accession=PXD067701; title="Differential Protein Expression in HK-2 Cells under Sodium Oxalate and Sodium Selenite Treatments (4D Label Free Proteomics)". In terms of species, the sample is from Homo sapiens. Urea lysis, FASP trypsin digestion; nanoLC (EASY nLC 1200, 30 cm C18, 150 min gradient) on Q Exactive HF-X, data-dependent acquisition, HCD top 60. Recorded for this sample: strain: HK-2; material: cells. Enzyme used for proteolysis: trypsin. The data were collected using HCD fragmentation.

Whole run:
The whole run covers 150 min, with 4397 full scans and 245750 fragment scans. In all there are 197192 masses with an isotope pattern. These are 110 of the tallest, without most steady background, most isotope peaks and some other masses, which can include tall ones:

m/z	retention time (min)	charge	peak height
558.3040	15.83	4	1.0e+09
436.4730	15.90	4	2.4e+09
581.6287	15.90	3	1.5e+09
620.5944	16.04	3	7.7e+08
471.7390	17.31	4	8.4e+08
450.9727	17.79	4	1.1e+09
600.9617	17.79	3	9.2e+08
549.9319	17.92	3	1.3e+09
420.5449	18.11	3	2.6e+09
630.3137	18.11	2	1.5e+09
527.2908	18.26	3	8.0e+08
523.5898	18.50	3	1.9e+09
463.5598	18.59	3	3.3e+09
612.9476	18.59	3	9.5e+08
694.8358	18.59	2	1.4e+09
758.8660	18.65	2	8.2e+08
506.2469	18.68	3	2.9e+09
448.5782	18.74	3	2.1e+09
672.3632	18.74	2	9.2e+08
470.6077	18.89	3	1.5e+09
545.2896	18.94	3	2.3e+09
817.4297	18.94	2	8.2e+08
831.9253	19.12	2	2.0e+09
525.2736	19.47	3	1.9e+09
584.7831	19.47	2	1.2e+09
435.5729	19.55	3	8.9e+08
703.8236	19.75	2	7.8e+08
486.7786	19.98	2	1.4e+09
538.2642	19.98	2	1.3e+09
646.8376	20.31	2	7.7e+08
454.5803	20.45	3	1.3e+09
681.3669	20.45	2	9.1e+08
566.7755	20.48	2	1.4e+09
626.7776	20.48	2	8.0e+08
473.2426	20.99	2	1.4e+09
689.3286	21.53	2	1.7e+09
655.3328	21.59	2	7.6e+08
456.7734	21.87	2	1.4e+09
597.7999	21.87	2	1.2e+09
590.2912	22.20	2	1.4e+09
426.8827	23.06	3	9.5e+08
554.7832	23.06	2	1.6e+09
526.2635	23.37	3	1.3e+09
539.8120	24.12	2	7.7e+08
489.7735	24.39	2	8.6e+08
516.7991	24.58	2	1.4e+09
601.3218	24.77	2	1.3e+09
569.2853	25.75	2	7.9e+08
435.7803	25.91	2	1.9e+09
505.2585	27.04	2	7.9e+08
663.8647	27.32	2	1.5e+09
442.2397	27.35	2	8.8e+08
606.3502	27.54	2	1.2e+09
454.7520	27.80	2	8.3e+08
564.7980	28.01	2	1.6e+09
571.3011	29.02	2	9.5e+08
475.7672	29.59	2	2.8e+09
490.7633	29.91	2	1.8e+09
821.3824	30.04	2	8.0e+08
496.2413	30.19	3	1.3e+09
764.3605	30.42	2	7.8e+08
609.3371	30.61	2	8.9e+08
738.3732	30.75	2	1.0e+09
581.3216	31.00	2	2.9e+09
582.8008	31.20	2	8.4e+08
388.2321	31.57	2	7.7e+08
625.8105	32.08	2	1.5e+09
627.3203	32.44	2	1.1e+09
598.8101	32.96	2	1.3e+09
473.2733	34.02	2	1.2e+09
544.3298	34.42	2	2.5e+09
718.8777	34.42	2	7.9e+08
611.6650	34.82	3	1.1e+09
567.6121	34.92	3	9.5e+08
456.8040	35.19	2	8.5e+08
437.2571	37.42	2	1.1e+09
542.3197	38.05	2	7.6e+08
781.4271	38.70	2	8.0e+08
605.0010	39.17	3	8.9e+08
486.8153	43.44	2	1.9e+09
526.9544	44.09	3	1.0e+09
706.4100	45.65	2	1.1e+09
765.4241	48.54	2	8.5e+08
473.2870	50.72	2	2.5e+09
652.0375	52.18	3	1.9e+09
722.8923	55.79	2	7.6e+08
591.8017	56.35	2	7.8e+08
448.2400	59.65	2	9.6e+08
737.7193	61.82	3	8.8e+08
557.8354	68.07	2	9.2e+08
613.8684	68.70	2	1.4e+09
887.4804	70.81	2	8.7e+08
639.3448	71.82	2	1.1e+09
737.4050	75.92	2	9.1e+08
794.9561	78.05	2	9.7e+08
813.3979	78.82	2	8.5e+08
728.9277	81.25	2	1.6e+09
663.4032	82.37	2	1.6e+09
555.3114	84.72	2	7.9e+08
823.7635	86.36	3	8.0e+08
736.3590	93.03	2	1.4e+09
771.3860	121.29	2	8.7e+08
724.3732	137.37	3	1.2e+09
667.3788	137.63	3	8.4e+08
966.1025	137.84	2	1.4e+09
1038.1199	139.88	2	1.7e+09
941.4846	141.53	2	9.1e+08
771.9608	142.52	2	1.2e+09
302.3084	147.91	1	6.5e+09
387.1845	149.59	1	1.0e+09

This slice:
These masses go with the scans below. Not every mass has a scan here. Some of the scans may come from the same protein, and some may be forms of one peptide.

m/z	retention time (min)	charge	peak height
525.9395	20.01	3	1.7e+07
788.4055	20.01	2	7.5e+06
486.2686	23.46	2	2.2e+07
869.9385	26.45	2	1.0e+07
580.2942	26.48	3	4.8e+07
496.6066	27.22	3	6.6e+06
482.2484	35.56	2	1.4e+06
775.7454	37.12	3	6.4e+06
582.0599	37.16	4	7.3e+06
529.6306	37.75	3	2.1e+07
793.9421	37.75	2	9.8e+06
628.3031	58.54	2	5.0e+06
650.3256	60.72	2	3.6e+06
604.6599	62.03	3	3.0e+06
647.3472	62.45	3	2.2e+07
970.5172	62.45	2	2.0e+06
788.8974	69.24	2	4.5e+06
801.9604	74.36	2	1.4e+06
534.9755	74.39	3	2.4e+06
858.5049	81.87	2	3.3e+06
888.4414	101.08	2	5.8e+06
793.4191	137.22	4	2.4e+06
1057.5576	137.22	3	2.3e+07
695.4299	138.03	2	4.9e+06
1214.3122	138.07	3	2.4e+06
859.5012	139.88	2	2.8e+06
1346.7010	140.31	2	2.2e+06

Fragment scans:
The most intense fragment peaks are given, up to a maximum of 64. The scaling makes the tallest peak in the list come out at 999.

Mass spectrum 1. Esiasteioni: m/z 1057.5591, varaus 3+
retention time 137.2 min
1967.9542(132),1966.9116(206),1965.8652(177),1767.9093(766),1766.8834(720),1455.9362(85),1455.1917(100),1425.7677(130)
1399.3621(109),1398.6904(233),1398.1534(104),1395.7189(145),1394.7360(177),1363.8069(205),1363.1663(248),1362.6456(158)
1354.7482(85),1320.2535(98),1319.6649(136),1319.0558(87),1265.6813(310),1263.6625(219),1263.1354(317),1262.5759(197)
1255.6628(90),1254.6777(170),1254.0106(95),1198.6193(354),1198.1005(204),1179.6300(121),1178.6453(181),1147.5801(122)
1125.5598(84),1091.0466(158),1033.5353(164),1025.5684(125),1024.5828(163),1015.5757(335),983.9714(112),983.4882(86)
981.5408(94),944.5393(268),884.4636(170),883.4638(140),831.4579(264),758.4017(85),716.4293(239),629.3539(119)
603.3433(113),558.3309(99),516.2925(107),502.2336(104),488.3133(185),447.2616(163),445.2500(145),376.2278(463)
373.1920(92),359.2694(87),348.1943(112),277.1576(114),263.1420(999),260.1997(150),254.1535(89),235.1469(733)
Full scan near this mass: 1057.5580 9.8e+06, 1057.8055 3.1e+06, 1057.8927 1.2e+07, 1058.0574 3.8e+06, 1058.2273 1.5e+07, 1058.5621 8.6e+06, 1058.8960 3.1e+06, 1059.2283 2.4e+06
Labelled peaks: 260.1997 y2 +IK; 359.2694 y3 +V; 488.3133 y4 +E; 603.3433 y5 +D; 716.4293 y6 +L; 831.4579 y7 +D; 944.5393 y8 +L; 1015.5757 y9 +A; 1178.6453 y10 +Y; 1265.6813 y11 +S; 1394.7360 y12 +E; 1766.8834 y15 +PFQ; 1033.5353 y18^2 +NGK; 1091.0466 y19^2 +D; 1147.5801 y20^2 +L; 1198.1005 y21^2 +T; 263.1420 b2 +VY; 376.2278 b3 +L; 447.2616 b4 +A; 516.2925 b5-H2O; 235.1469 a2; 277.1576 int YL; 348.1943 int YLA; 373.1920 int PFQ; 502.2336 int PFQE
Call: VYLASLETLDNGKPFQESYALDLDEVIK (prob. 99%)
From: Aldehyde dehydrogenase X, mitochondrial (ALDH1B1, P30837)

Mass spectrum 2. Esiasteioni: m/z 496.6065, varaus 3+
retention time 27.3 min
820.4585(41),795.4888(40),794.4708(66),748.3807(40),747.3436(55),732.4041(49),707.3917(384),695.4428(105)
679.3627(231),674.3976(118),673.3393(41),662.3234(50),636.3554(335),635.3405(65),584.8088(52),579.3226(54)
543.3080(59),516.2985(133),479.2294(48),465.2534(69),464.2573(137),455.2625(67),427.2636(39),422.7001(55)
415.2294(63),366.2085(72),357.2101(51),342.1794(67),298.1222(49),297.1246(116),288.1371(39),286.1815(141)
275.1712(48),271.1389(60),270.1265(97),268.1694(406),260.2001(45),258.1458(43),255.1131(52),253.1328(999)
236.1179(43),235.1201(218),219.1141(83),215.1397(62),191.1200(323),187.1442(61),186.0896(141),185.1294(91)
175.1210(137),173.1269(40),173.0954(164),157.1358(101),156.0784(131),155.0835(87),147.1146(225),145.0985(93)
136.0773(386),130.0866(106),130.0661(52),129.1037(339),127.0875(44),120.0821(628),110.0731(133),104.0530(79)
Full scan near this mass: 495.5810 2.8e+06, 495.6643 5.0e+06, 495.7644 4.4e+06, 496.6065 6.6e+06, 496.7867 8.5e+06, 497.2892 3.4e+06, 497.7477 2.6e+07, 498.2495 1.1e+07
Labelled peaks: 147.1146 y1 +K; 275.1712 y2 +Q; 584.8088 y11^2; 635.3405 y12^2 +T; 219.1141 b2 +AF; 129.1037 y1-H2O; 130.0866 y1-NH3; 258.1458 y2-NH3; 191.1200 a2; 110.0731 imm H; 120.0821 imm F
Call: AFTGSTEVGHLIQK (prob. 40%)
From: Aldehyde dehydrogenase X, mitochondrial (ALDH1B1, P30837), if the peptide is right

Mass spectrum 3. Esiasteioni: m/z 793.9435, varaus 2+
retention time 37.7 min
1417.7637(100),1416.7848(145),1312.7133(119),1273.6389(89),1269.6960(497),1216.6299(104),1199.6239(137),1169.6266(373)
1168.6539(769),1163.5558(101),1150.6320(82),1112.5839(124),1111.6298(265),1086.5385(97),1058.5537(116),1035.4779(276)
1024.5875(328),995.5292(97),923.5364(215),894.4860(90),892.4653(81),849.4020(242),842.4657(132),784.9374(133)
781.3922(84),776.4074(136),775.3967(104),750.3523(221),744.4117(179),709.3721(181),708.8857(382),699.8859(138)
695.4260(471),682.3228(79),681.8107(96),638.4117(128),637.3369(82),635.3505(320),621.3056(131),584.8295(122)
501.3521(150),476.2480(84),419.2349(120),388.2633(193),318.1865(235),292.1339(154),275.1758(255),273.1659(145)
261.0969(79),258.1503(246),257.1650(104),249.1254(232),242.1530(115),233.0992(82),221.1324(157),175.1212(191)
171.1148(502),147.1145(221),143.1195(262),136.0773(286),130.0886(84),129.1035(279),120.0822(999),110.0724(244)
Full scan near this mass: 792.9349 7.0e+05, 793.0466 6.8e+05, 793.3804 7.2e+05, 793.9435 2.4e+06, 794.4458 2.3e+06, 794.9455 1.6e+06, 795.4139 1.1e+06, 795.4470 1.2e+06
Labelled peaks: 147.1145 y1 +K; 275.1758 y2 +Q; 388.2633 y3 +I; 501.3521 y4 +L; 638.4117 y5 +H; 695.4260 y6 +G; 923.5364 y8 +EV; 1024.5875 y9 +T; 1111.6298 y10 +S; 1168.6539 y11 +G; 584.8295 y11^2; 1269.6960 y12 +T; 635.3505 y12^2; 1416.7848 y13 +F; 708.8857 y13^2; 744.4117 y14^2 +A; 171.1148 b2 +VA; 318.1865 b3 +F; 419.2349 b4 +T; 476.2480 b5 +G; 892.4653 b9; 1086.5385 b11 +GH; 1199.6239 b12 +L; 1312.7133 b13 +I; 129.1035 y1-H2O; 130.0886 y1-NH3; 257.1650 y2-H2O; 258.1503 y2-NH3; 1150.6320 y11-H2O; 699.8859 y13-H2O^2; 143.1195 a2; 784.9374 parent-H2O^2; 221.1324 int FT-CO; 242.1530 int IQ; 249.1254 int FT; 110.0724 imm H; 120.0822 imm F
Call: VAFTGSTEVGHLIQK (prob. 99%)
From: Aldehyde dehydrogenase X, mitochondrial (ALDH1B1, P30837)

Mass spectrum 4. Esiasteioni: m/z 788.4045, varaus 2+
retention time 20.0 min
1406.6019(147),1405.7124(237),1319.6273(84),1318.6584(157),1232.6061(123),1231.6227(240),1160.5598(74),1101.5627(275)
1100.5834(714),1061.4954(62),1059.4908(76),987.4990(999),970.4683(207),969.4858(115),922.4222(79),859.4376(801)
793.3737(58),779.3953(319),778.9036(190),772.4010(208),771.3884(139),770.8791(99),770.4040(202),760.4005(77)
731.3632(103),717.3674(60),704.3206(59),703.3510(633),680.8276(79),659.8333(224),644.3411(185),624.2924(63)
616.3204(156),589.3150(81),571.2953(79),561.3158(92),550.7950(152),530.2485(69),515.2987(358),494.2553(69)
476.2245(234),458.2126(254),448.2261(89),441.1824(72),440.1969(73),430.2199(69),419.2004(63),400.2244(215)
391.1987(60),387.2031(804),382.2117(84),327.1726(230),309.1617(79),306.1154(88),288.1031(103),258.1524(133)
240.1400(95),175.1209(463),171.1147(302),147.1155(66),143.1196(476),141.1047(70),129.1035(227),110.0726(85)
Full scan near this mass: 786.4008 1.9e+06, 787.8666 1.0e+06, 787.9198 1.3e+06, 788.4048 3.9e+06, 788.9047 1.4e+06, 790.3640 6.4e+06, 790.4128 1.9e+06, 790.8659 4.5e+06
Labelled peaks: 175.1209 y1 +R; 387.2031 y3 +PD; 515.2987 y4 +K; 644.3411 y5 +E; 772.4010 y6 +Q; 859.4376 y7 +S; 430.2199 y7^2; 987.4990 y8 +Q; 494.2553 y8^2; 1100.5834 y9 +I; 550.7950 y9^2; 1231.6227 y10 +M; 616.3204 y10^2; 1318.6584 y11 +S; 659.8333 y11^2; 703.3510 y12^2 +S; 171.1147 b2 +GI; 476.2245 b5 +SSM; 589.3150 b6 +I; 717.3674 b7 +Q; 1061.4954 b10 +SQE; 969.4858 y8-H2O; 970.4683 y8-NH3; 240.1400 b3-H2O; 327.1726 b4-H2O; 458.2126 b5-H2O; 571.2953 b6-H2O; 143.1196 a2; 448.2261 a5; 561.3158 a6; 779.3953 parent-H2O^2; 288.1031 int SSM-H2O; 306.1154 int SSM; 419.2004 int ISSM
Call: GISSMIQSQEKPDR (prob. 99%)
From: Aspartate--tRNA ligase, cytoplasmic (DARS1, P14868)

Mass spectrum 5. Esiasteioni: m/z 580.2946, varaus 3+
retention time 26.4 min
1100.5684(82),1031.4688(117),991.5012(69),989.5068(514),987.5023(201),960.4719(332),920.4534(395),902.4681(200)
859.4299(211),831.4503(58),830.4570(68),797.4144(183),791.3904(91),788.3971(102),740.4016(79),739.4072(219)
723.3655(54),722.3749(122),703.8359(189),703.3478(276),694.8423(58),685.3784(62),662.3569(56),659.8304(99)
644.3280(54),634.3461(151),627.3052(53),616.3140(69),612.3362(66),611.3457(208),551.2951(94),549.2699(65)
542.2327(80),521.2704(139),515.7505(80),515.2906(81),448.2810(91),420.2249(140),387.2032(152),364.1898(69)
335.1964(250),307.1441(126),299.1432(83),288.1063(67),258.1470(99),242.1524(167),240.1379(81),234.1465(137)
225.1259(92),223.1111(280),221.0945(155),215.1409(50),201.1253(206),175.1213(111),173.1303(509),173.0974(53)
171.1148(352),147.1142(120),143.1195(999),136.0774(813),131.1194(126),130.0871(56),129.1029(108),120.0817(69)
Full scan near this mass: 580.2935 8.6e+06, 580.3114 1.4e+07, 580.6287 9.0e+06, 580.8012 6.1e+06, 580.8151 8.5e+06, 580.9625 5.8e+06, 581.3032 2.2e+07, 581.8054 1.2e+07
Relative to scan 4, this peptide measures about 163.07 Da heavier. Shared peaks include that scan's y4, y5, y7, y8, y9, y10^2, y11^2 and y12^2.
Labelled peaks: 175.1213 y1 +R; 387.2032 y3 +PD; 515.2906 y4 +K; 258.1470 y4^2; 644.3280 y5 +E; 859.4299 y7 +SQ; 987.5023 y8 +Q; 1100.5684 y9 +I; 616.3140 y10^2 +M; 659.8304 y11^2 +S; 703.3478 y12^2 +S; 788.3971 y14^2 +GI; 221.0945 b2 +YG; 627.3052 y5-NH3; 694.8423 y12-NH3^2; 136.0774 imm Y
Call: YGISSMIQSQEKPDR (prob. 99%)
From: Aspartate--tRNA ligase, cytoplasmic (DARS1, P14868)

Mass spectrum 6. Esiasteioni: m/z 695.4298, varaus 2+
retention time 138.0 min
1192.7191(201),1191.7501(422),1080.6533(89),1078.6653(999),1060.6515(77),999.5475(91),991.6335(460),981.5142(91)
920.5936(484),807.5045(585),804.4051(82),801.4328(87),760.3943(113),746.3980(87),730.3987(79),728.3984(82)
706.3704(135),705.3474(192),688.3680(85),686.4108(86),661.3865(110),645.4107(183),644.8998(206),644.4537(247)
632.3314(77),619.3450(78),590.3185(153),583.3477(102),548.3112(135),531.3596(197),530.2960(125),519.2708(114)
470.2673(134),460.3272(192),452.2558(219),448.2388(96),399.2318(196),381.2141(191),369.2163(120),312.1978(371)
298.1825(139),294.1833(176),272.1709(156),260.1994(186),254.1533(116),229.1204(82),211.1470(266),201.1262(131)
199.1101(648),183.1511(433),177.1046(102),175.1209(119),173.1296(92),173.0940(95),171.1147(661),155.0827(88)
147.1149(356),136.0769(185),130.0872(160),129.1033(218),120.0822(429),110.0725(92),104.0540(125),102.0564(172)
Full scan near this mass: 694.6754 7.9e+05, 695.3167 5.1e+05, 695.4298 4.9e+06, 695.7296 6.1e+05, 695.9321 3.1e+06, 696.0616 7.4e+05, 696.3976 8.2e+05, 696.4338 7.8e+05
Labelled peaks: 147.1149 y1 +K; 260.1994 y2 +I; 460.3272 y4 +SL; 531.3596 y5 +A; 644.4537 y6 +L; 807.5045 y7 +Y; 920.5936 y8 +L; 991.6335 y9 +A; 1078.6653 y10 +S; 1191.7501 y11 +L; 644.8998 y12^2 +P; 199.1101 b2 +TP; 312.1978 b3 +L; 399.2318 b4 +S; 470.2673 b5 +A; 583.3477 b6 +L; 129.1033 y1-H2O; 130.0872 y1-NH3; 1060.6515 y10-H2O; 294.1833 b3-H2O; 381.2141 b4-H2O; 452.2558 b5-H2O; 728.3984 b7-H2O; 999.5475 b10-H2O; 171.1147 a2; 686.4108 parent-H2O^2; 173.1296 int LS-CO; 183.1511 int PL-CO; 201.1262 int LS; 211.1470 int PL; 298.1825 int PLS; 369.2163 int PLSA; 136.0769 imm Y
Call: TPLSALYLASLIK (prob. 99%)
From: Aldehyde dehydrogenase X, mitochondrial (ALDH1B1, P30837)

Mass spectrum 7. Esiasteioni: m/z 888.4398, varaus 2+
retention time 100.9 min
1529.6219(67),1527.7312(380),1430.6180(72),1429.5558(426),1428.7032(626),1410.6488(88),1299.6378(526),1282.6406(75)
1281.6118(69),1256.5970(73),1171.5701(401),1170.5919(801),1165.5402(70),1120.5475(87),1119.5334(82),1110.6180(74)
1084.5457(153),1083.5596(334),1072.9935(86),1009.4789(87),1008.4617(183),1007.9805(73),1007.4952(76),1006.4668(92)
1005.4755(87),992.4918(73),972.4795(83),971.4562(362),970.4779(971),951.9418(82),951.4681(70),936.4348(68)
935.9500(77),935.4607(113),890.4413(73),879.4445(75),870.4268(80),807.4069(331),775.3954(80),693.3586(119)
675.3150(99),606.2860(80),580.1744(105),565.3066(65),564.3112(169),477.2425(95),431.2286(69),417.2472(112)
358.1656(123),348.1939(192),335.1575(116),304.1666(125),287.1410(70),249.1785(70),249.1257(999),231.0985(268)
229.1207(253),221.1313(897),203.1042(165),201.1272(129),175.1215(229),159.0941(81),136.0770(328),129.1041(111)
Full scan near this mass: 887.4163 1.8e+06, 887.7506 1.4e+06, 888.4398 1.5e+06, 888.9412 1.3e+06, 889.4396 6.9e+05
Labelled peaks: 175.1215 y1 +R; 304.1666 y2 +E; 417.2472 y3 +L; 564.3112 y4 +F; 693.3586 y5 +E; 807.4069 y6 +N; 970.4779 y7 +Y; 1083.5596 y8 +I; 1170.5919 y9 +S; 1299.6378 y10 +E; 1428.7032 y11 +E; 1527.7312 y12 +V; 249.1257 b2 +TF; 348.1939 b3 +V; 477.2425 b4 +E; 606.2860 b5 +E; 287.1410 y2-NH3; 1281.6118 y10-H2O; 1410.6488 y11-H2O; 675.3150 b6-H2O; 951.4681 b8-H2O; 221.1313 a2; 879.4445 parent-H2O^2; 201.1272 int SI; 229.1207 int VE; 358.1656 int VEE; 136.0770 imm Y
Call: TFVEESIYNEFLER (prob. 99%)
From: Aldehyde dehydrogenase X, mitochondrial (ALDH1B1, P30837)

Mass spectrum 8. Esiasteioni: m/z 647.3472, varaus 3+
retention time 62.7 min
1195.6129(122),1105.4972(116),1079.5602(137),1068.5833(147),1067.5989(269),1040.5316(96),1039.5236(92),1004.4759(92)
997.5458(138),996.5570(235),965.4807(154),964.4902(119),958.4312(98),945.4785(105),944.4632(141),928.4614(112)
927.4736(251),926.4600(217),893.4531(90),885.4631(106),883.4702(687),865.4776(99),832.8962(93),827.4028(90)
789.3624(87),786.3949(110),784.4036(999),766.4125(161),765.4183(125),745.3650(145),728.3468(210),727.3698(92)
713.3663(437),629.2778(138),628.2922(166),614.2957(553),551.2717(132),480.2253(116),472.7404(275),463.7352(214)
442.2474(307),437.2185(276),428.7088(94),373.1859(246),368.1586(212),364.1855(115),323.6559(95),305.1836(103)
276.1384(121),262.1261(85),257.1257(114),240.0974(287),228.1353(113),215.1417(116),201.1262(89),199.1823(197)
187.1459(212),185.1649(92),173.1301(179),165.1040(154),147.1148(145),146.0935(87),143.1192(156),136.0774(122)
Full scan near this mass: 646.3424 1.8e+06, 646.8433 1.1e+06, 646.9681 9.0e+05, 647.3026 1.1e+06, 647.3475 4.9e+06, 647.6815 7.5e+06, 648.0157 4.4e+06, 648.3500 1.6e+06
Labelled peaks: 147.1148 y1 +K; 305.1836 y3 +AS; 442.2474 y4 +H; 614.2957 y6 +GD; 713.3663 y7 +V; 784.4036 y8 +A; 883.4702 y9 +V; 996.5570 y10 +L; 1067.5989 y11 +A; 257.1257 b2 +QQ; 745.3650 b6; 944.4632 b8 +QA; 865.4776 y9-H2O; 240.0974 b2-NH3; 368.1586 b3-NH3; 628.2922 b5-H2O; 629.2778 b5-NH3; 727.3698 b6-H2O; 728.3468 b6-NH3; 926.4600 b8-H2O; 1039.5236 b9-H2O; 1040.5316 b9-NH3; 228.1353 int VQ; 276.1384 int QF
Call: QQQFNVQALVAVGDHASK (prob. 99%)
From: Aspartate--tRNA ligase, cytoplasmic (DARS1, P14868)

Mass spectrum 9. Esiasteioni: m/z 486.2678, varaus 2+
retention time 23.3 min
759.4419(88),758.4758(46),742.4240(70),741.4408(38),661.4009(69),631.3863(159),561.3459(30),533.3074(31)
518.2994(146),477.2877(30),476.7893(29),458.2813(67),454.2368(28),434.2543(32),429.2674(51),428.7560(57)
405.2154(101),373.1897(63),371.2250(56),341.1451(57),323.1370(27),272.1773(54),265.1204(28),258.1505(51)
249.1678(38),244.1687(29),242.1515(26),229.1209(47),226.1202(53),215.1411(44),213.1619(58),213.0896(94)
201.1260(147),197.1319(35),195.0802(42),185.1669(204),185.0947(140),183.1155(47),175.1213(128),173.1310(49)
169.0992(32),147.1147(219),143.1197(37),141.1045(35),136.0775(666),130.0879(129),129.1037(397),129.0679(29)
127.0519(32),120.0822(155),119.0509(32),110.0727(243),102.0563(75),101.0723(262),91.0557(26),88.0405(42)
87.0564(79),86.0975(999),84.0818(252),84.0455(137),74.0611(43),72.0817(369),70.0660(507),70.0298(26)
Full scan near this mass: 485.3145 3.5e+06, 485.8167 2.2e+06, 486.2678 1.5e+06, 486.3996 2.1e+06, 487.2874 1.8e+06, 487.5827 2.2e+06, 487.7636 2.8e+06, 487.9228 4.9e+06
Labelled peaks: 175.1213 y1 +R; 405.2154 y3 +TE; 518.2994 y4 +L; 631.3863 y5 +L; 759.4419 y6 +Q; 428.7560 y7^2 +P; 213.0896 b2 +DP; 454.2368 b4 +QL; 741.4408 y6-H2O; 742.4240 y6-NH3; 371.2250 y6-H2O^2; 195.0802 b2-H2O; 323.1370 b3-H2O; 88.0405 a1; 185.0947 a2; 70.0660 imm P; 74.0611 imm T; 84.0455 imm E-H2O; 86.0975 imm L/I; 101.0723 imm Q; 102.0563 imm E
Call: DPQLLTER (prob. 99%)
From: Aspartate--tRNA ligase, cytoplasmic (DARS1, P14868)

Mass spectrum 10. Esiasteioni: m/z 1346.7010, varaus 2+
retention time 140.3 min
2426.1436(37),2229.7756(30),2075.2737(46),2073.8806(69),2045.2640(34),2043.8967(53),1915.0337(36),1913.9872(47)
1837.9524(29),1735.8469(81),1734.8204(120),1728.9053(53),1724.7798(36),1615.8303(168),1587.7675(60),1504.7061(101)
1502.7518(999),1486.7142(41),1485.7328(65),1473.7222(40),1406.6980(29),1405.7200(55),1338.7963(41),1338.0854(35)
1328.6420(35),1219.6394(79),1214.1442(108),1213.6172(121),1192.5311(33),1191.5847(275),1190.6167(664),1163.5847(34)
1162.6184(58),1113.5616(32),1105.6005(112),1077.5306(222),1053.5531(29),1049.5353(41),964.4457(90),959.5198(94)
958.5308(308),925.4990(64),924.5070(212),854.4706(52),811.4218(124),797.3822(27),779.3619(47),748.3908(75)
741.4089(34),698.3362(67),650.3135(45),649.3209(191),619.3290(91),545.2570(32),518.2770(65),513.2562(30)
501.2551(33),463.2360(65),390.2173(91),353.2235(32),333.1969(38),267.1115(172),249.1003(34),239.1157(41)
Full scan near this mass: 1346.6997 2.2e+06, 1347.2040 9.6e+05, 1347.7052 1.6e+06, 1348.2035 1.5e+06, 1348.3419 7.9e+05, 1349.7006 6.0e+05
Labelled peaks: 333.1969 y2 +WK; 390.2173 y3 +G; 518.2770 y4 +Q; 649.3209 y5 +M; 748.3908 y6 +V; 958.5308 y8 +PL; 1105.6005 y9 +F; 1219.6394 y10 +N; 1405.7200 y11 +W; 1502.7518 y12 +P; 1615.8303 y13 +I; 1728.9053 y14 +I; 1913.9872 y16 +GQ; 1213.6172 y21^2; 267.1115 b2 +HE; 463.2360 b4 +PV; 619.3290 b6 +GV; 779.3619 b7 +C[+57.0215]; 964.4457 b9 +GQ; 1077.5306 b10 +I; 1190.6167 b11 +I; 1473.7222 b13 +PW; 1587.7675 b14 +N; 1734.8204 b15 +F; 501.2551 y4-NH3; 1485.7328 y12-NH3; 249.1003 b2-H2O; 239.1157 a2; 1049.5353 a10; 1162.6184 a11; 353.2235 int PVGV; 513.2562 int PVGVC[+57.0215]; 545.2570 int PWNF
Call: HEPVGVC[+57.0215]GQIIPWNFPLVMQGWK (prob. 99%)
From: Aldehyde dehydrogenase X, mitochondrial (ALDH1B1, P30837)

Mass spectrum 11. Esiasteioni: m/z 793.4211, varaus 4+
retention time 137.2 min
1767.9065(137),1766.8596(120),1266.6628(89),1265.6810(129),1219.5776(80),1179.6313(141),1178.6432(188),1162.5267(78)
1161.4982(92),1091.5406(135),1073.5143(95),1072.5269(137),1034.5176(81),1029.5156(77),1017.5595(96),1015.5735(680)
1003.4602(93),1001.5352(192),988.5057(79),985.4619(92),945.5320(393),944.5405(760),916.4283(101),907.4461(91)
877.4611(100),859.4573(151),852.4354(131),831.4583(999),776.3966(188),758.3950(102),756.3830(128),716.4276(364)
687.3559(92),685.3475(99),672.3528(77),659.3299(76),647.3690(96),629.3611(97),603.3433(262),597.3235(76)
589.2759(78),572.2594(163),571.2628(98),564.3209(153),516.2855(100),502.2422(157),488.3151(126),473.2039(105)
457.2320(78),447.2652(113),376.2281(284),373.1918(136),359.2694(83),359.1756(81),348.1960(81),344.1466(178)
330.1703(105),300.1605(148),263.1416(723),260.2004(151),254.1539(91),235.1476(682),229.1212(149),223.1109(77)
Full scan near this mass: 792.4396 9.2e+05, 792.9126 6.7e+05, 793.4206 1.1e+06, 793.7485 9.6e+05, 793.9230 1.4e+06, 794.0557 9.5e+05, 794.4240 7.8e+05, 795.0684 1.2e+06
Same neutral mass as scan 1, in a different charge state and at about the same time. Shared peaks include that scan's y4, y5, y6, y7, y8, y9, y10 and y11.
Labelled peaks: 260.2004 y2 +IK; 359.2694 y3 +V; 488.3151 y4 +E; 603.3433 y5 +D; 716.4276 y6 +L; 831.4583 y7 +D; 944.5405 y8 +L; 1015.5735 y9 +A; 1178.6432 y10 +Y; 1265.6810 y11 +S; 263.1416 b2 +VY; 376.2281 b3 +L; 447.2652 b4 +A; 516.2855 b5-H2O; 859.4573 b8-H2O; 988.5057 b18-NH3^2; 235.1476 a2; 229.1212 int LD; 300.1605 int ALD; 330.1703 int SLE; 344.1466 int DLD; 348.1960 int YLA; 373.1918 int PFQ; 457.2320 int LDLD
Call: VYLASLETLDNGKPFQESYALDLDEVIK (prob. 99%)
From: Aldehyde dehydrogenase X, mitochondrial (ALDH1B1, P30837)

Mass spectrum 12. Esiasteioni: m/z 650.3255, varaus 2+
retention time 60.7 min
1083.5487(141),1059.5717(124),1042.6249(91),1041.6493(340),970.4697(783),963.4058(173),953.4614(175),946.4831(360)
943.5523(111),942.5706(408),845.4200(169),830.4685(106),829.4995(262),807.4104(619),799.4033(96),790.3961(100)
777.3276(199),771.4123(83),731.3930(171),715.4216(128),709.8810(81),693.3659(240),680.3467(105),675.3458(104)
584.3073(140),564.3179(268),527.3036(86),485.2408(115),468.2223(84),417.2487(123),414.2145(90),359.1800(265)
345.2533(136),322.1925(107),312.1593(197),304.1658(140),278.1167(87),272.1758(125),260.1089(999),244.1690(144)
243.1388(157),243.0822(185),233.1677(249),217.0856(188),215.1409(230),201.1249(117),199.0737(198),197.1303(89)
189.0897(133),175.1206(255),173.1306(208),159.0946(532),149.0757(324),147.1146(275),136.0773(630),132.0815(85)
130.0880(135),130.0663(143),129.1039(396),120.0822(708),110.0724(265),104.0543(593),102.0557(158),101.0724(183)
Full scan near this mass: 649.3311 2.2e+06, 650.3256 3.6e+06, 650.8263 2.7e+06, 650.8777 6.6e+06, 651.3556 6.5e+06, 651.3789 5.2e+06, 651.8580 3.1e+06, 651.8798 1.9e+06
Relative to scan 7, this peptide measures about 476.23 Da lighter. Shared peaks include scan 7's y1, y2, y3, y4, y5, y6, y7 and y8.
Labelled peaks: 175.1206 y1 +R; 304.1658 y2 +E; 417.2487 y3 +L; 564.3179 y4 +F; 693.3659 y5 +E; 807.4104 y6 +N; 970.4697 y7 +Y; 1083.5487 y8 +I; 217.0856 b2 +ES; 675.3458 y5-H2O; 790.3961 y6-NH3; 953.4614 y7-NH3; 199.0737 b2-H2O; 312.1593 b3-H2O; 102.0557 a1; 189.0897 a2; 120.0822 imm F; 136.0773 imm Y
Call: ESIYNEFLER (prob. 99%)
From: Aldehyde dehydrogenase X, mitochondrial (ALDH1B1, P30837)

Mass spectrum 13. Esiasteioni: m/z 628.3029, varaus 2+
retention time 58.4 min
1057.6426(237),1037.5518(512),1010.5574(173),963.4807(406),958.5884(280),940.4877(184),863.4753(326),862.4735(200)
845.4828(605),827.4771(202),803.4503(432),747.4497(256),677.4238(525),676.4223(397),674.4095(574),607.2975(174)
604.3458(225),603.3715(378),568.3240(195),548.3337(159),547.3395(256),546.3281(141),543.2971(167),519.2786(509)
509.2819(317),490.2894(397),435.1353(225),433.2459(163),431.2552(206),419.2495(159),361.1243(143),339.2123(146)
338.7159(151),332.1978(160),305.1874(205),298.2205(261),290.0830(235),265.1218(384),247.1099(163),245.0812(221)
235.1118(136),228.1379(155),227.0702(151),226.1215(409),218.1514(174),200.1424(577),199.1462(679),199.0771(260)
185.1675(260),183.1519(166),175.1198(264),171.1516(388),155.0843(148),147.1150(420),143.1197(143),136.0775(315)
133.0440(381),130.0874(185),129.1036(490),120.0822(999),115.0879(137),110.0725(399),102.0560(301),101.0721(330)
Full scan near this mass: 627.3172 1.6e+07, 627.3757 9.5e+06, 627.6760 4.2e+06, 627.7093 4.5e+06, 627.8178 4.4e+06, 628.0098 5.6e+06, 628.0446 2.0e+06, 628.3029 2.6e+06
Labelled peaks: 175.1198 y1 +R; 419.2495 y3 +ML; 490.2894 y4 +A; 603.3715 y5 +L; 674.4095 y6 +A; 803.4503 y7 +E; 963.4807 y8 +C[+57.0215]; 435.1353 b3-H2O; 102.0560 a1; 265.1218 a2; 361.1243 int C[+57.0215]EA; 133.0440 imm C(cam); 136.0775 imm Y
Call: EYC[+57.0215]EALAMLR (prob. 99%)
From: Aspartate--tRNA ligase, cytoplasmic (DARS1, P14868)

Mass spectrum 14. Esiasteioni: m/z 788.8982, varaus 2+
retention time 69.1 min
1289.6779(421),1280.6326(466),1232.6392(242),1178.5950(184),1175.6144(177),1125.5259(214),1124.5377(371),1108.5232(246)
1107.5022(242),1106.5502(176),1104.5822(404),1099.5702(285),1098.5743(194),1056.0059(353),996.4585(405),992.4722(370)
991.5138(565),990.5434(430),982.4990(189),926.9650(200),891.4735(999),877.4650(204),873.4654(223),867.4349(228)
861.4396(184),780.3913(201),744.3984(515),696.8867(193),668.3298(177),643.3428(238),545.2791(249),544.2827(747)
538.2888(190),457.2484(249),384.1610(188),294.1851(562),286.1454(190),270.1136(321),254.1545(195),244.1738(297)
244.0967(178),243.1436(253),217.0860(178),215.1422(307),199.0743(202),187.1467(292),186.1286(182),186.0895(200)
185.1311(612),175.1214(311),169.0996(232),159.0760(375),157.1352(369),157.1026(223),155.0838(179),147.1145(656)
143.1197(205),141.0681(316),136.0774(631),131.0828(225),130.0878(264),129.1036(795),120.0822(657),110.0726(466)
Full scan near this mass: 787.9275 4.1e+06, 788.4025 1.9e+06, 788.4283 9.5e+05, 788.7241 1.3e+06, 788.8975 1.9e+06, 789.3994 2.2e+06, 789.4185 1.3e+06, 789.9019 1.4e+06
Labelled peaks: 147.1145 y1 +K; 294.1851 y2 +F; 457.2484 y3 +Y; 544.2827 y4 +S; 643.3428 y5 +V; 744.3984 y6 +T; 891.4735 y7 +F; 990.5434 y8 +V; 1104.5822 y9 +N; 1175.6144 y10 +A; 1232.6392 y11 +G; 1289.6779 y12 +G; 159.0760 b2 +AS; 129.1036 y1-H2O; 130.0878 y1-NH3; 873.4654 y7-H2O; 141.0681 b2-H2O; 270.1136 b3-H2O; 384.1610 b5-H2O; 131.0828 a2; 780.3913 parent-NH3^2; 186.0895 int AN; 199.0743 int SE-H2O; 217.0860 int SE; 244.0967 int EGG; 120.0822 imm F; 136.0774 imm Y
Call: ASEGGANVFTVSYFK (prob. 99%)
From: Aspartate--tRNA ligase, cytoplasmic (DARS1, P14868)

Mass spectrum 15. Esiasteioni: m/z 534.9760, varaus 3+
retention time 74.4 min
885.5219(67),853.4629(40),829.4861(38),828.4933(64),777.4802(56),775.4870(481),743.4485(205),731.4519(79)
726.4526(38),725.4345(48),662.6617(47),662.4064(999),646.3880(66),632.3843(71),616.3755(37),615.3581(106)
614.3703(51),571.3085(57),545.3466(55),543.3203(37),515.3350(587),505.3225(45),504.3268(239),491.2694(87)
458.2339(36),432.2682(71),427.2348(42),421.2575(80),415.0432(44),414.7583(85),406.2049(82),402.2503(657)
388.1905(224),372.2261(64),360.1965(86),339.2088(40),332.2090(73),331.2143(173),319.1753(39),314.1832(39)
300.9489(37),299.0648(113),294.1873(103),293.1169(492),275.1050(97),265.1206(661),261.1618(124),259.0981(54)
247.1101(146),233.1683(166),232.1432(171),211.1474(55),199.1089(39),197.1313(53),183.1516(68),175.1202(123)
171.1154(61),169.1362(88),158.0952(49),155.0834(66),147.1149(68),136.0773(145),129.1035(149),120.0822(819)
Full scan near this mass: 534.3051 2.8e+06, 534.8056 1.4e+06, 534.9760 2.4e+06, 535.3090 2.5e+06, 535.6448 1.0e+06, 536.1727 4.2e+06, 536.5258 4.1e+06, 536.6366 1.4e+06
Labelled peaks: 147.1149 y1 +K; 294.1873 y2 +F; 504.3268 y4 +PL; 632.3843 y5 +Q; 731.4519 y6 +V; 828.4933 y7 +P; 414.7583 y7^2; 885.5219 y8 +G; 458.2339 b4; 571.3085 b5 +I; 129.1035 y1-H2O; 615.3581 y5-NH3; 543.3203 a5; 120.0822 imm F
Call: AKEEIFGPVQPLFK (prob. 95%)
From: Aldehyde dehydrogenase X, mitochondrial (ALDH1B1, P30837)

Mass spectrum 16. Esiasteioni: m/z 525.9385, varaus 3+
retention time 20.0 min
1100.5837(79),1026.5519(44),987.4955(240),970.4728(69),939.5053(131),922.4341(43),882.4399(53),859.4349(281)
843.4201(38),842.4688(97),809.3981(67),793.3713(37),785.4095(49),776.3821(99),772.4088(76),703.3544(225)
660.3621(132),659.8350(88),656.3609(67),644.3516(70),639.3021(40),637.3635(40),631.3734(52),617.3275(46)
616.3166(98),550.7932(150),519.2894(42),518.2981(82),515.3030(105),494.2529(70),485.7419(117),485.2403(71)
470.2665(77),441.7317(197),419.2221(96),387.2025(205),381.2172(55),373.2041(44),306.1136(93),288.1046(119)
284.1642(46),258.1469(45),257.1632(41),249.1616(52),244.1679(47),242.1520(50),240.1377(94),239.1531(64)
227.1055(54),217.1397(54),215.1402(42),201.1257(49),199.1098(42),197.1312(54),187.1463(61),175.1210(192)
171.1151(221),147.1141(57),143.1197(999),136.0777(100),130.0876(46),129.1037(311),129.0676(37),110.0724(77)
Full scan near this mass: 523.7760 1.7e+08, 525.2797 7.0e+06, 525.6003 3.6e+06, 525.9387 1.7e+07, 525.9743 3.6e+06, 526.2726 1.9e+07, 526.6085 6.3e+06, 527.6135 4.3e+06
Same neutral mass as scan 4, in a different charge state and at about the same time. Shared peaks include that scan's y7, y8, y8^2, y9, y9^2, y10^2, y11^2 and y12^2.
Labelled peaks: 175.1210 y1 +R; 387.2025 y3 +PD; 515.3030 y4 +K; 644.3516 y5 +E; 772.4088 y6 +Q; 859.4349 y7 +S; 987.4955 y8 +Q; 494.2529 y8^2; 1100.5837 y9 +I; 550.7932 y9^2; 616.3166 y10^2 +M; 659.8350 y11^2 +S; 703.3544 y12^2 +S; 171.1151 b2 +GI; 258.1469 b3 +S; 970.4728 y8-NH3; 485.2403 y8-H2O^2; 485.7419 y8-NH3^2; 240.1377 b3-H2O; 143.1197 a2; 201.1257 int IS; 242.1520 int IQ; 288.1046 int SSM-H2O; 306.1136 int SSM
Call: GISSMIQSQEKPDR (prob. 99%)
From: Aspartate--tRNA ligase, cytoplasmic (DARS1, P14868)

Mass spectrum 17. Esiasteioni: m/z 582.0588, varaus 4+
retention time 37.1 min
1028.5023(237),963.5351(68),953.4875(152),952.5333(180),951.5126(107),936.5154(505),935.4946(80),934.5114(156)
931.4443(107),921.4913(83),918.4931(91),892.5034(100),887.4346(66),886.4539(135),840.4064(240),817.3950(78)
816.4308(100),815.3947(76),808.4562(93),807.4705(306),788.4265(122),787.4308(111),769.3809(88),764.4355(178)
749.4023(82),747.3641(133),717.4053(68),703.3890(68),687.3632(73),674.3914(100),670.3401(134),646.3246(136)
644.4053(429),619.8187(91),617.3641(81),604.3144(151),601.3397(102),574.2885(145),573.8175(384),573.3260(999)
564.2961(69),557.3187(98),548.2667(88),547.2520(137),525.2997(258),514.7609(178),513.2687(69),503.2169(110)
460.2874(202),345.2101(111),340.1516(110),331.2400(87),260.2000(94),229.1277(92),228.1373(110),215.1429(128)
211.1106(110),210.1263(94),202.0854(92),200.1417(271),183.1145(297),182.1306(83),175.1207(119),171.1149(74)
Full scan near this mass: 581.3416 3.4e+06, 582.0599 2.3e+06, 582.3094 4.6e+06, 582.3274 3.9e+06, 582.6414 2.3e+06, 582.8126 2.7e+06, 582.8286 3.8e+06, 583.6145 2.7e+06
Labelled peaks: 175.1207 y1 +R; 547.2520 y5; 646.3246 y6 +V; 840.4064 y8 +GH; 953.4875 y9 +I; 619.8187 y12^2 +GEV; 670.3401 y13^2 +T; 769.3809 y15^2 +PT; 513.2687 y15^3; 674.3914 b6; 788.4265 b7 +N; 935.4946 y9-H2O; 817.3950 y16-H2O^2; 229.1277 b4-NH3^2; 557.3187 b5-H2O; 564.2961 b11-NH3^2
Call: KTFPTVNPTTGEVIGHVAEGDR (prob. 90%)
From: Aldehyde dehydrogenase X, mitochondrial (ALDH1B1, P30837)

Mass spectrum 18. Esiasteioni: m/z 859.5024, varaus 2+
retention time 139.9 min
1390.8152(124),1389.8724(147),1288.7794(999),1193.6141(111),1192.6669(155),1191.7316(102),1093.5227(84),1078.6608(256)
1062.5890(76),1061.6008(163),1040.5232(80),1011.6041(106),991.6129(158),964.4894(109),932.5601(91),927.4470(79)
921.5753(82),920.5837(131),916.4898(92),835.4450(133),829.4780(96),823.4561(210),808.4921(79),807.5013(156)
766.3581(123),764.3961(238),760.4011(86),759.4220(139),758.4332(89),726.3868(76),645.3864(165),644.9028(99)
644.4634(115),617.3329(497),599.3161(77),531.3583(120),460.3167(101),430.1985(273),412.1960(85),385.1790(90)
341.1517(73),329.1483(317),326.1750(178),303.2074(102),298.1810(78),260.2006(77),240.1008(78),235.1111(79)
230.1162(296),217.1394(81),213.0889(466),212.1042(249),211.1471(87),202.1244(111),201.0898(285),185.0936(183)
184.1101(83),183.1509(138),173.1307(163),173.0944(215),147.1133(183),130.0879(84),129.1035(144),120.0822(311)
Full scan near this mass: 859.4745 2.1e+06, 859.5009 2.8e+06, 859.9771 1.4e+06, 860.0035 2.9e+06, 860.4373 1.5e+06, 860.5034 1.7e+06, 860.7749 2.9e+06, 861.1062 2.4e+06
Against scan 6, the neutral mass is about 328.15 Da heavier. The peaks in common include that scan's y4, y5, y7, y8, y9, y10, y11 and y12^2.
Labelled peaks: 147.1133 y1 +K; 260.2006 y2 +I; 460.3167 y4 +SL; 531.3583 y5 +A; 807.5013 y7 +YL; 920.5837 y8 +L; 991.6129 y9 +A; 1078.6608 y10 +S; 1191.7316 y11 +L; 1288.7794 y12 +P; 644.9028 y12^2; 1389.8724 y13 +T; 201.0898 b2 +AE; 329.1483 b3 +Q; 430.1985 b4 +T; 129.1035 y1-H2O; 130.0879 y1-NH3; 173.0944 a2; 298.1810 int PLS
Call: AEQTPLSALYLASLIK (prob. 99%)
From: Aldehyde dehydrogenase X, mitochondrial (ALDH1B1, P30837)

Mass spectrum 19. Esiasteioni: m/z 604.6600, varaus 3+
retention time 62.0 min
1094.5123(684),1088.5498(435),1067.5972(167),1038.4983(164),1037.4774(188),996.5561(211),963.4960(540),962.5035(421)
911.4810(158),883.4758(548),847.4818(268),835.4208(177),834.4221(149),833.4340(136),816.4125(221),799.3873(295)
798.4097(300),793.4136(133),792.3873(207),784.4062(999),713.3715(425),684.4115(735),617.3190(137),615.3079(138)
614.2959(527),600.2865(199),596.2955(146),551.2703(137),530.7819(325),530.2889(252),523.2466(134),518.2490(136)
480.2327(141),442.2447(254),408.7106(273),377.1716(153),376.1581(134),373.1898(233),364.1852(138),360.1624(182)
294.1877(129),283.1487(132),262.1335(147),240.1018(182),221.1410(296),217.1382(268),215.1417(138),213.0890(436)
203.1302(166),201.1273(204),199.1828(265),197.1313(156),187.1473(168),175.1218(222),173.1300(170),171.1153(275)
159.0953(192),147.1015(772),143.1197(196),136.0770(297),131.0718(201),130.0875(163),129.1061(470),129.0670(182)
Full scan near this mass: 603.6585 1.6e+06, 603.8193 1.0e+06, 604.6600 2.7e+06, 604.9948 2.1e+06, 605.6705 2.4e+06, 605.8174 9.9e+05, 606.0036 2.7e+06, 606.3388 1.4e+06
Relative to scan 8, this peptide measures about 128.06 Da lighter. Recurring here: scan 8's y4, y6, y7, y8, y9, y10 and y11. Moved by the same mass: that scan's b8 to 816.4125 (b7 here).
Labelled peaks: 442.2447 y4; 614.2959 y6 +GD; 713.3715 y7 +V; 784.4062 y8 +A; 883.4758 y9 +V; 996.5561 y10 +L; 1067.5972 y11 +A; 518.2490 b4; 617.3190 b5 +V; 816.4125 b7 +QA; 833.4340 b16^2; 130.0875 y1-NH3; 596.2955 y6-H2O; 240.1018 b2-NH3; 600.2865 b5-NH3; 798.4097 b7-H2O; 799.3873 b7-NH3; 911.4810 b8-H2O
Call: QQFNVQALVAVGDHASK (prob. 99%)
From: Aspartate--tRNA ligase, cytoplasmic (DARS1, P14868)

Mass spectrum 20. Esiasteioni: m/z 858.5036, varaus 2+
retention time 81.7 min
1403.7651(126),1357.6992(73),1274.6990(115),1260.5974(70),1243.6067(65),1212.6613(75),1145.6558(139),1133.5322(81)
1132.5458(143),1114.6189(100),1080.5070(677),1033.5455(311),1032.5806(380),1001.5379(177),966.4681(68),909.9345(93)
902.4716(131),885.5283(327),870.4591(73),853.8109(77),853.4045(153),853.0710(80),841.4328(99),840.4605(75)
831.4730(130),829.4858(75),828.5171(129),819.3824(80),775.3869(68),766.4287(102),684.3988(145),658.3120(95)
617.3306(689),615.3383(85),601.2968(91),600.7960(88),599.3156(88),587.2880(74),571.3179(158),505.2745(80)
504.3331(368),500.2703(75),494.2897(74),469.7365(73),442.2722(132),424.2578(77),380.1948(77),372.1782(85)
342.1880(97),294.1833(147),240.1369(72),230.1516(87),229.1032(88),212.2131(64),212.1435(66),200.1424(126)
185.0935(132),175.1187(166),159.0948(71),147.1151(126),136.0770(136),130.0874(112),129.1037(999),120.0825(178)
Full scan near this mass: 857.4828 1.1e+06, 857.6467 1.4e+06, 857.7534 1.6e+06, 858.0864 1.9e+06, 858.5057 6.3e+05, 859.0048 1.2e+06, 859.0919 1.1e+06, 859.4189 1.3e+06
Against scan 15, the neutral mass is about 113.09 Da heavier. Recurring here: scan 15's y1, y2 and y8. Moved by the same mass: scan 15's b4 to 571.3179 (b5 here), b5 to 684.3988 (b6 here).
Labelled peaks: 147.1151 y1 +K; 294.1833 y2 +F; 828.5171 y7; 885.5283 y8 +G; 1032.5806 y9 +F; 1145.6558 y10 +I; 1274.6990 y11 +E; 1403.7651 y12 +E; 766.4287 y13^2 +K; 442.2722 b4; 571.3179 b5 +E; 684.3988 b6 +I; 831.4730 b7 +F; 1212.6613 b11; 129.1037 y1-H2O; 130.0874 y1-NH3; 615.3383 y5-NH3; 424.2578 b4-H2O; 870.4591 b8-H2O; 372.1782 int EEI; 120.0825 imm F
Call: IAKEEIFGPVQPLFK (prob. 99%)
From: Aldehyde dehydrogenase X, mitochondrial (ALDH1B1, P30837)

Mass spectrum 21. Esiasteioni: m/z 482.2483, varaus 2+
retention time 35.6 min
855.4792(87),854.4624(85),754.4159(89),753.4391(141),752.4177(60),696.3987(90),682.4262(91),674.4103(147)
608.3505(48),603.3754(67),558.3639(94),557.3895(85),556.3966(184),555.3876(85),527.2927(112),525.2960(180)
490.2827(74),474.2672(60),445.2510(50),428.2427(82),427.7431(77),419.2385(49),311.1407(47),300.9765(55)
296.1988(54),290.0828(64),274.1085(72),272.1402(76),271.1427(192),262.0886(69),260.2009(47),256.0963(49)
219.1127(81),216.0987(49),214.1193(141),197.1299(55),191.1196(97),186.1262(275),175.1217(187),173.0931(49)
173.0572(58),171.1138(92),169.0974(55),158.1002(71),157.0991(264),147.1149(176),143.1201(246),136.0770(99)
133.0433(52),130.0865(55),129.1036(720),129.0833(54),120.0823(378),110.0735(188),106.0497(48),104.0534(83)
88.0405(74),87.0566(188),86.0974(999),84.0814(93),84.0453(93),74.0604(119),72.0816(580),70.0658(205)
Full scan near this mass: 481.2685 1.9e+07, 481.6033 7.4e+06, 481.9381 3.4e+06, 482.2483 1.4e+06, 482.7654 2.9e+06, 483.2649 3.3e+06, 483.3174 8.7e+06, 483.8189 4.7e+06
Relative to scan 13, the neutral mass is about 292.11 Da lighter. Shared peaks include scan 13's y1, y3, y4, y5 and y6.
Labelled peaks: 175.1217 y1 +R; 419.2385 y3 +ML; 490.2827 y4 +A; 603.3754 y5 +L; 674.4103 y6 +A; 290.0828 b2 +C[+57.0215]E; 133.0433 a1; 262.0886 a2; 84.0453 imm E-H2O; 86.0974 imm L/I; 104.0534 imm M
Call: C[+57.0215]EALAMLR (prob. 70%)
From: Aspartate--tRNA ligase, cytoplasmic (DARS1, P14868), if the peptide is right

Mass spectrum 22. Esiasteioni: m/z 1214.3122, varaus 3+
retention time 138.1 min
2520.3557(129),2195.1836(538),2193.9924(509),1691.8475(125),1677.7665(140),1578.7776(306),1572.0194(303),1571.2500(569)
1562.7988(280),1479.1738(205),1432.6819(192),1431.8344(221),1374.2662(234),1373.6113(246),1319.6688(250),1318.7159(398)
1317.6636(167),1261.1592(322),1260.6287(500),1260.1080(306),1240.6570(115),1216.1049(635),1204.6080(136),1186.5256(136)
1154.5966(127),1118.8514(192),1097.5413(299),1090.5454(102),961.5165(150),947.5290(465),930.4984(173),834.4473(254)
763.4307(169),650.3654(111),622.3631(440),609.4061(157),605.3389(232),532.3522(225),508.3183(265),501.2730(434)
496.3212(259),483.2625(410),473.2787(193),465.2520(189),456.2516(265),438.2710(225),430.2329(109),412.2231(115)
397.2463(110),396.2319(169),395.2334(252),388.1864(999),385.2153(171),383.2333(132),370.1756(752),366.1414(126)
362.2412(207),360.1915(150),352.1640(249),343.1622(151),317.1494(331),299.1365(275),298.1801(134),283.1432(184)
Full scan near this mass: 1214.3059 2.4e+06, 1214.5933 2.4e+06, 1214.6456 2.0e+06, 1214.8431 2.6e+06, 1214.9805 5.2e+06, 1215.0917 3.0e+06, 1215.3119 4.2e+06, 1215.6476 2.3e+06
Labelled peaks: 362.2412 y3 +SKK; 532.3522 y5 +AV; 961.5165 y8 +WQD; 1090.5454 y9 +E; 1204.6080 y10 +N; 1578.7776 y13 +FIN; 1691.8475 y14 +L; 1097.5413 y18^2; 1260.1080 y21^2 +PDI; 317.1494 b4; 388.1864 b5 +A; 501.2730 b6 +L; 299.1365 b4-H2O; 370.1756 b5-H2O; 483.2625 b6-H2O; 1317.6636 b14-NH3; 360.1915 a5; 298.1801 int LPS; 395.2334 int LPSP; 438.2710 int PILN; 508.3183 int PSPIL; 622.3631 int PSPILN
Call: SSAAALPSPILNPDIPYNQLFINNEWQDAVSKK (prob. 90%)
From: Aldehyde dehydrogenase X, mitochondrial (ALDH1B1, P30837)

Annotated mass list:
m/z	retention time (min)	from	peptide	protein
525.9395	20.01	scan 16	GISSMIQSQEKPDR	DARS1
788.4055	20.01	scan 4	GISSMIQSQEKPDR	DARS1
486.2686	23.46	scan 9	DPQLLTER	DARS1
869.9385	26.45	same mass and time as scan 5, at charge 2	YGISSMIQSQEKPDR	DARS1
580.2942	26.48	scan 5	YGISSMIQSQEKPDR	DARS1
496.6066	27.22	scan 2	AFTGSTEVGHLIQK (only a guess)	ALDH1B1, if the peptide is right
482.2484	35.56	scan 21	C[+57.0215]EALAMLR (uncertain)	DARS1, if the peptide is right
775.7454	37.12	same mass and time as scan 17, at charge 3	KTFPTVNPTTGEVIGHVAEGDR	ALDH1B1
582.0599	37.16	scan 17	KTFPTVNPTTGEVIGHVAEGDR	ALDH1B1
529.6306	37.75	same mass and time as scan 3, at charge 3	VAFTGSTEVGHLIQK	ALDH1B1
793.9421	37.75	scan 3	VAFTGSTEVGHLIQK	ALDH1B1
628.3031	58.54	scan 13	EYC[+57.0215]EALAMLR	DARS1
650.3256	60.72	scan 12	ESIYNEFLER	ALDH1B1
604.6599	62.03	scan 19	QQFNVQALVAVGDHASK	DARS1
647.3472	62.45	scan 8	QQQFNVQALVAVGDHASK	DARS1
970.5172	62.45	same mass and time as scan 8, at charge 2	QQQFNVQALVAVGDHASK	DARS1
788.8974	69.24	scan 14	ASEGGANVFTVSYFK	DARS1
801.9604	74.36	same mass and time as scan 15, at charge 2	AKEEIFGPVQPLFK	ALDH1B1
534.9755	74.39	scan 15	AKEEIFGPVQPLFK	ALDH1B1
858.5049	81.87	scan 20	IAKEEIFGPVQPLFK	ALDH1B1
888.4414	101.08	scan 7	TFVEESIYNEFLER	ALDH1B1
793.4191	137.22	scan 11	VYLASLETLDNGKPFQESYALDLDEVIK	ALDH1B1
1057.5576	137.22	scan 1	VYLASLETLDNGKPFQESYALDLDEVIK	ALDH1B1
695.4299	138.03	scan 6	TPLSALYLASLIK	ALDH1B1
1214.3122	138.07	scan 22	SSAAALPSPILNPDIPYNQLFINNEWQDAVSKK	ALDH1B1
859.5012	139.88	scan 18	AEQTPLSALYLASLIK	ALDH1B1
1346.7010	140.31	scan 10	HEPVGVC[+57.0215]GQIIPWNFPLVMQGWK	ALDH1B1

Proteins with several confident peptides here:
- Scans 1, 3, 6, 7, 10, 11, 12, 15, 17, 18, 20 and 22: 11 peptides of Aldehyde dehydrogenase X, mitochondrial (ALDH1B1, P30837). These scans cover residues 20-73, 117-144, 173-195, 211-226, 258-272, 325-338 and 412-426 of its 517 residues. Scan 2 may belong here too.
- Scans 4, 5, 8, 9, 13, 14, 16 and 19: 7 peptides of Aspartate--tRNA ligase, cytoplasmic (DARS1, P14868). These scans cover residues 29-43, 82-99, 227-241, 347-356 and 434-441 of its 501 residues. Scan 21 may belong here too.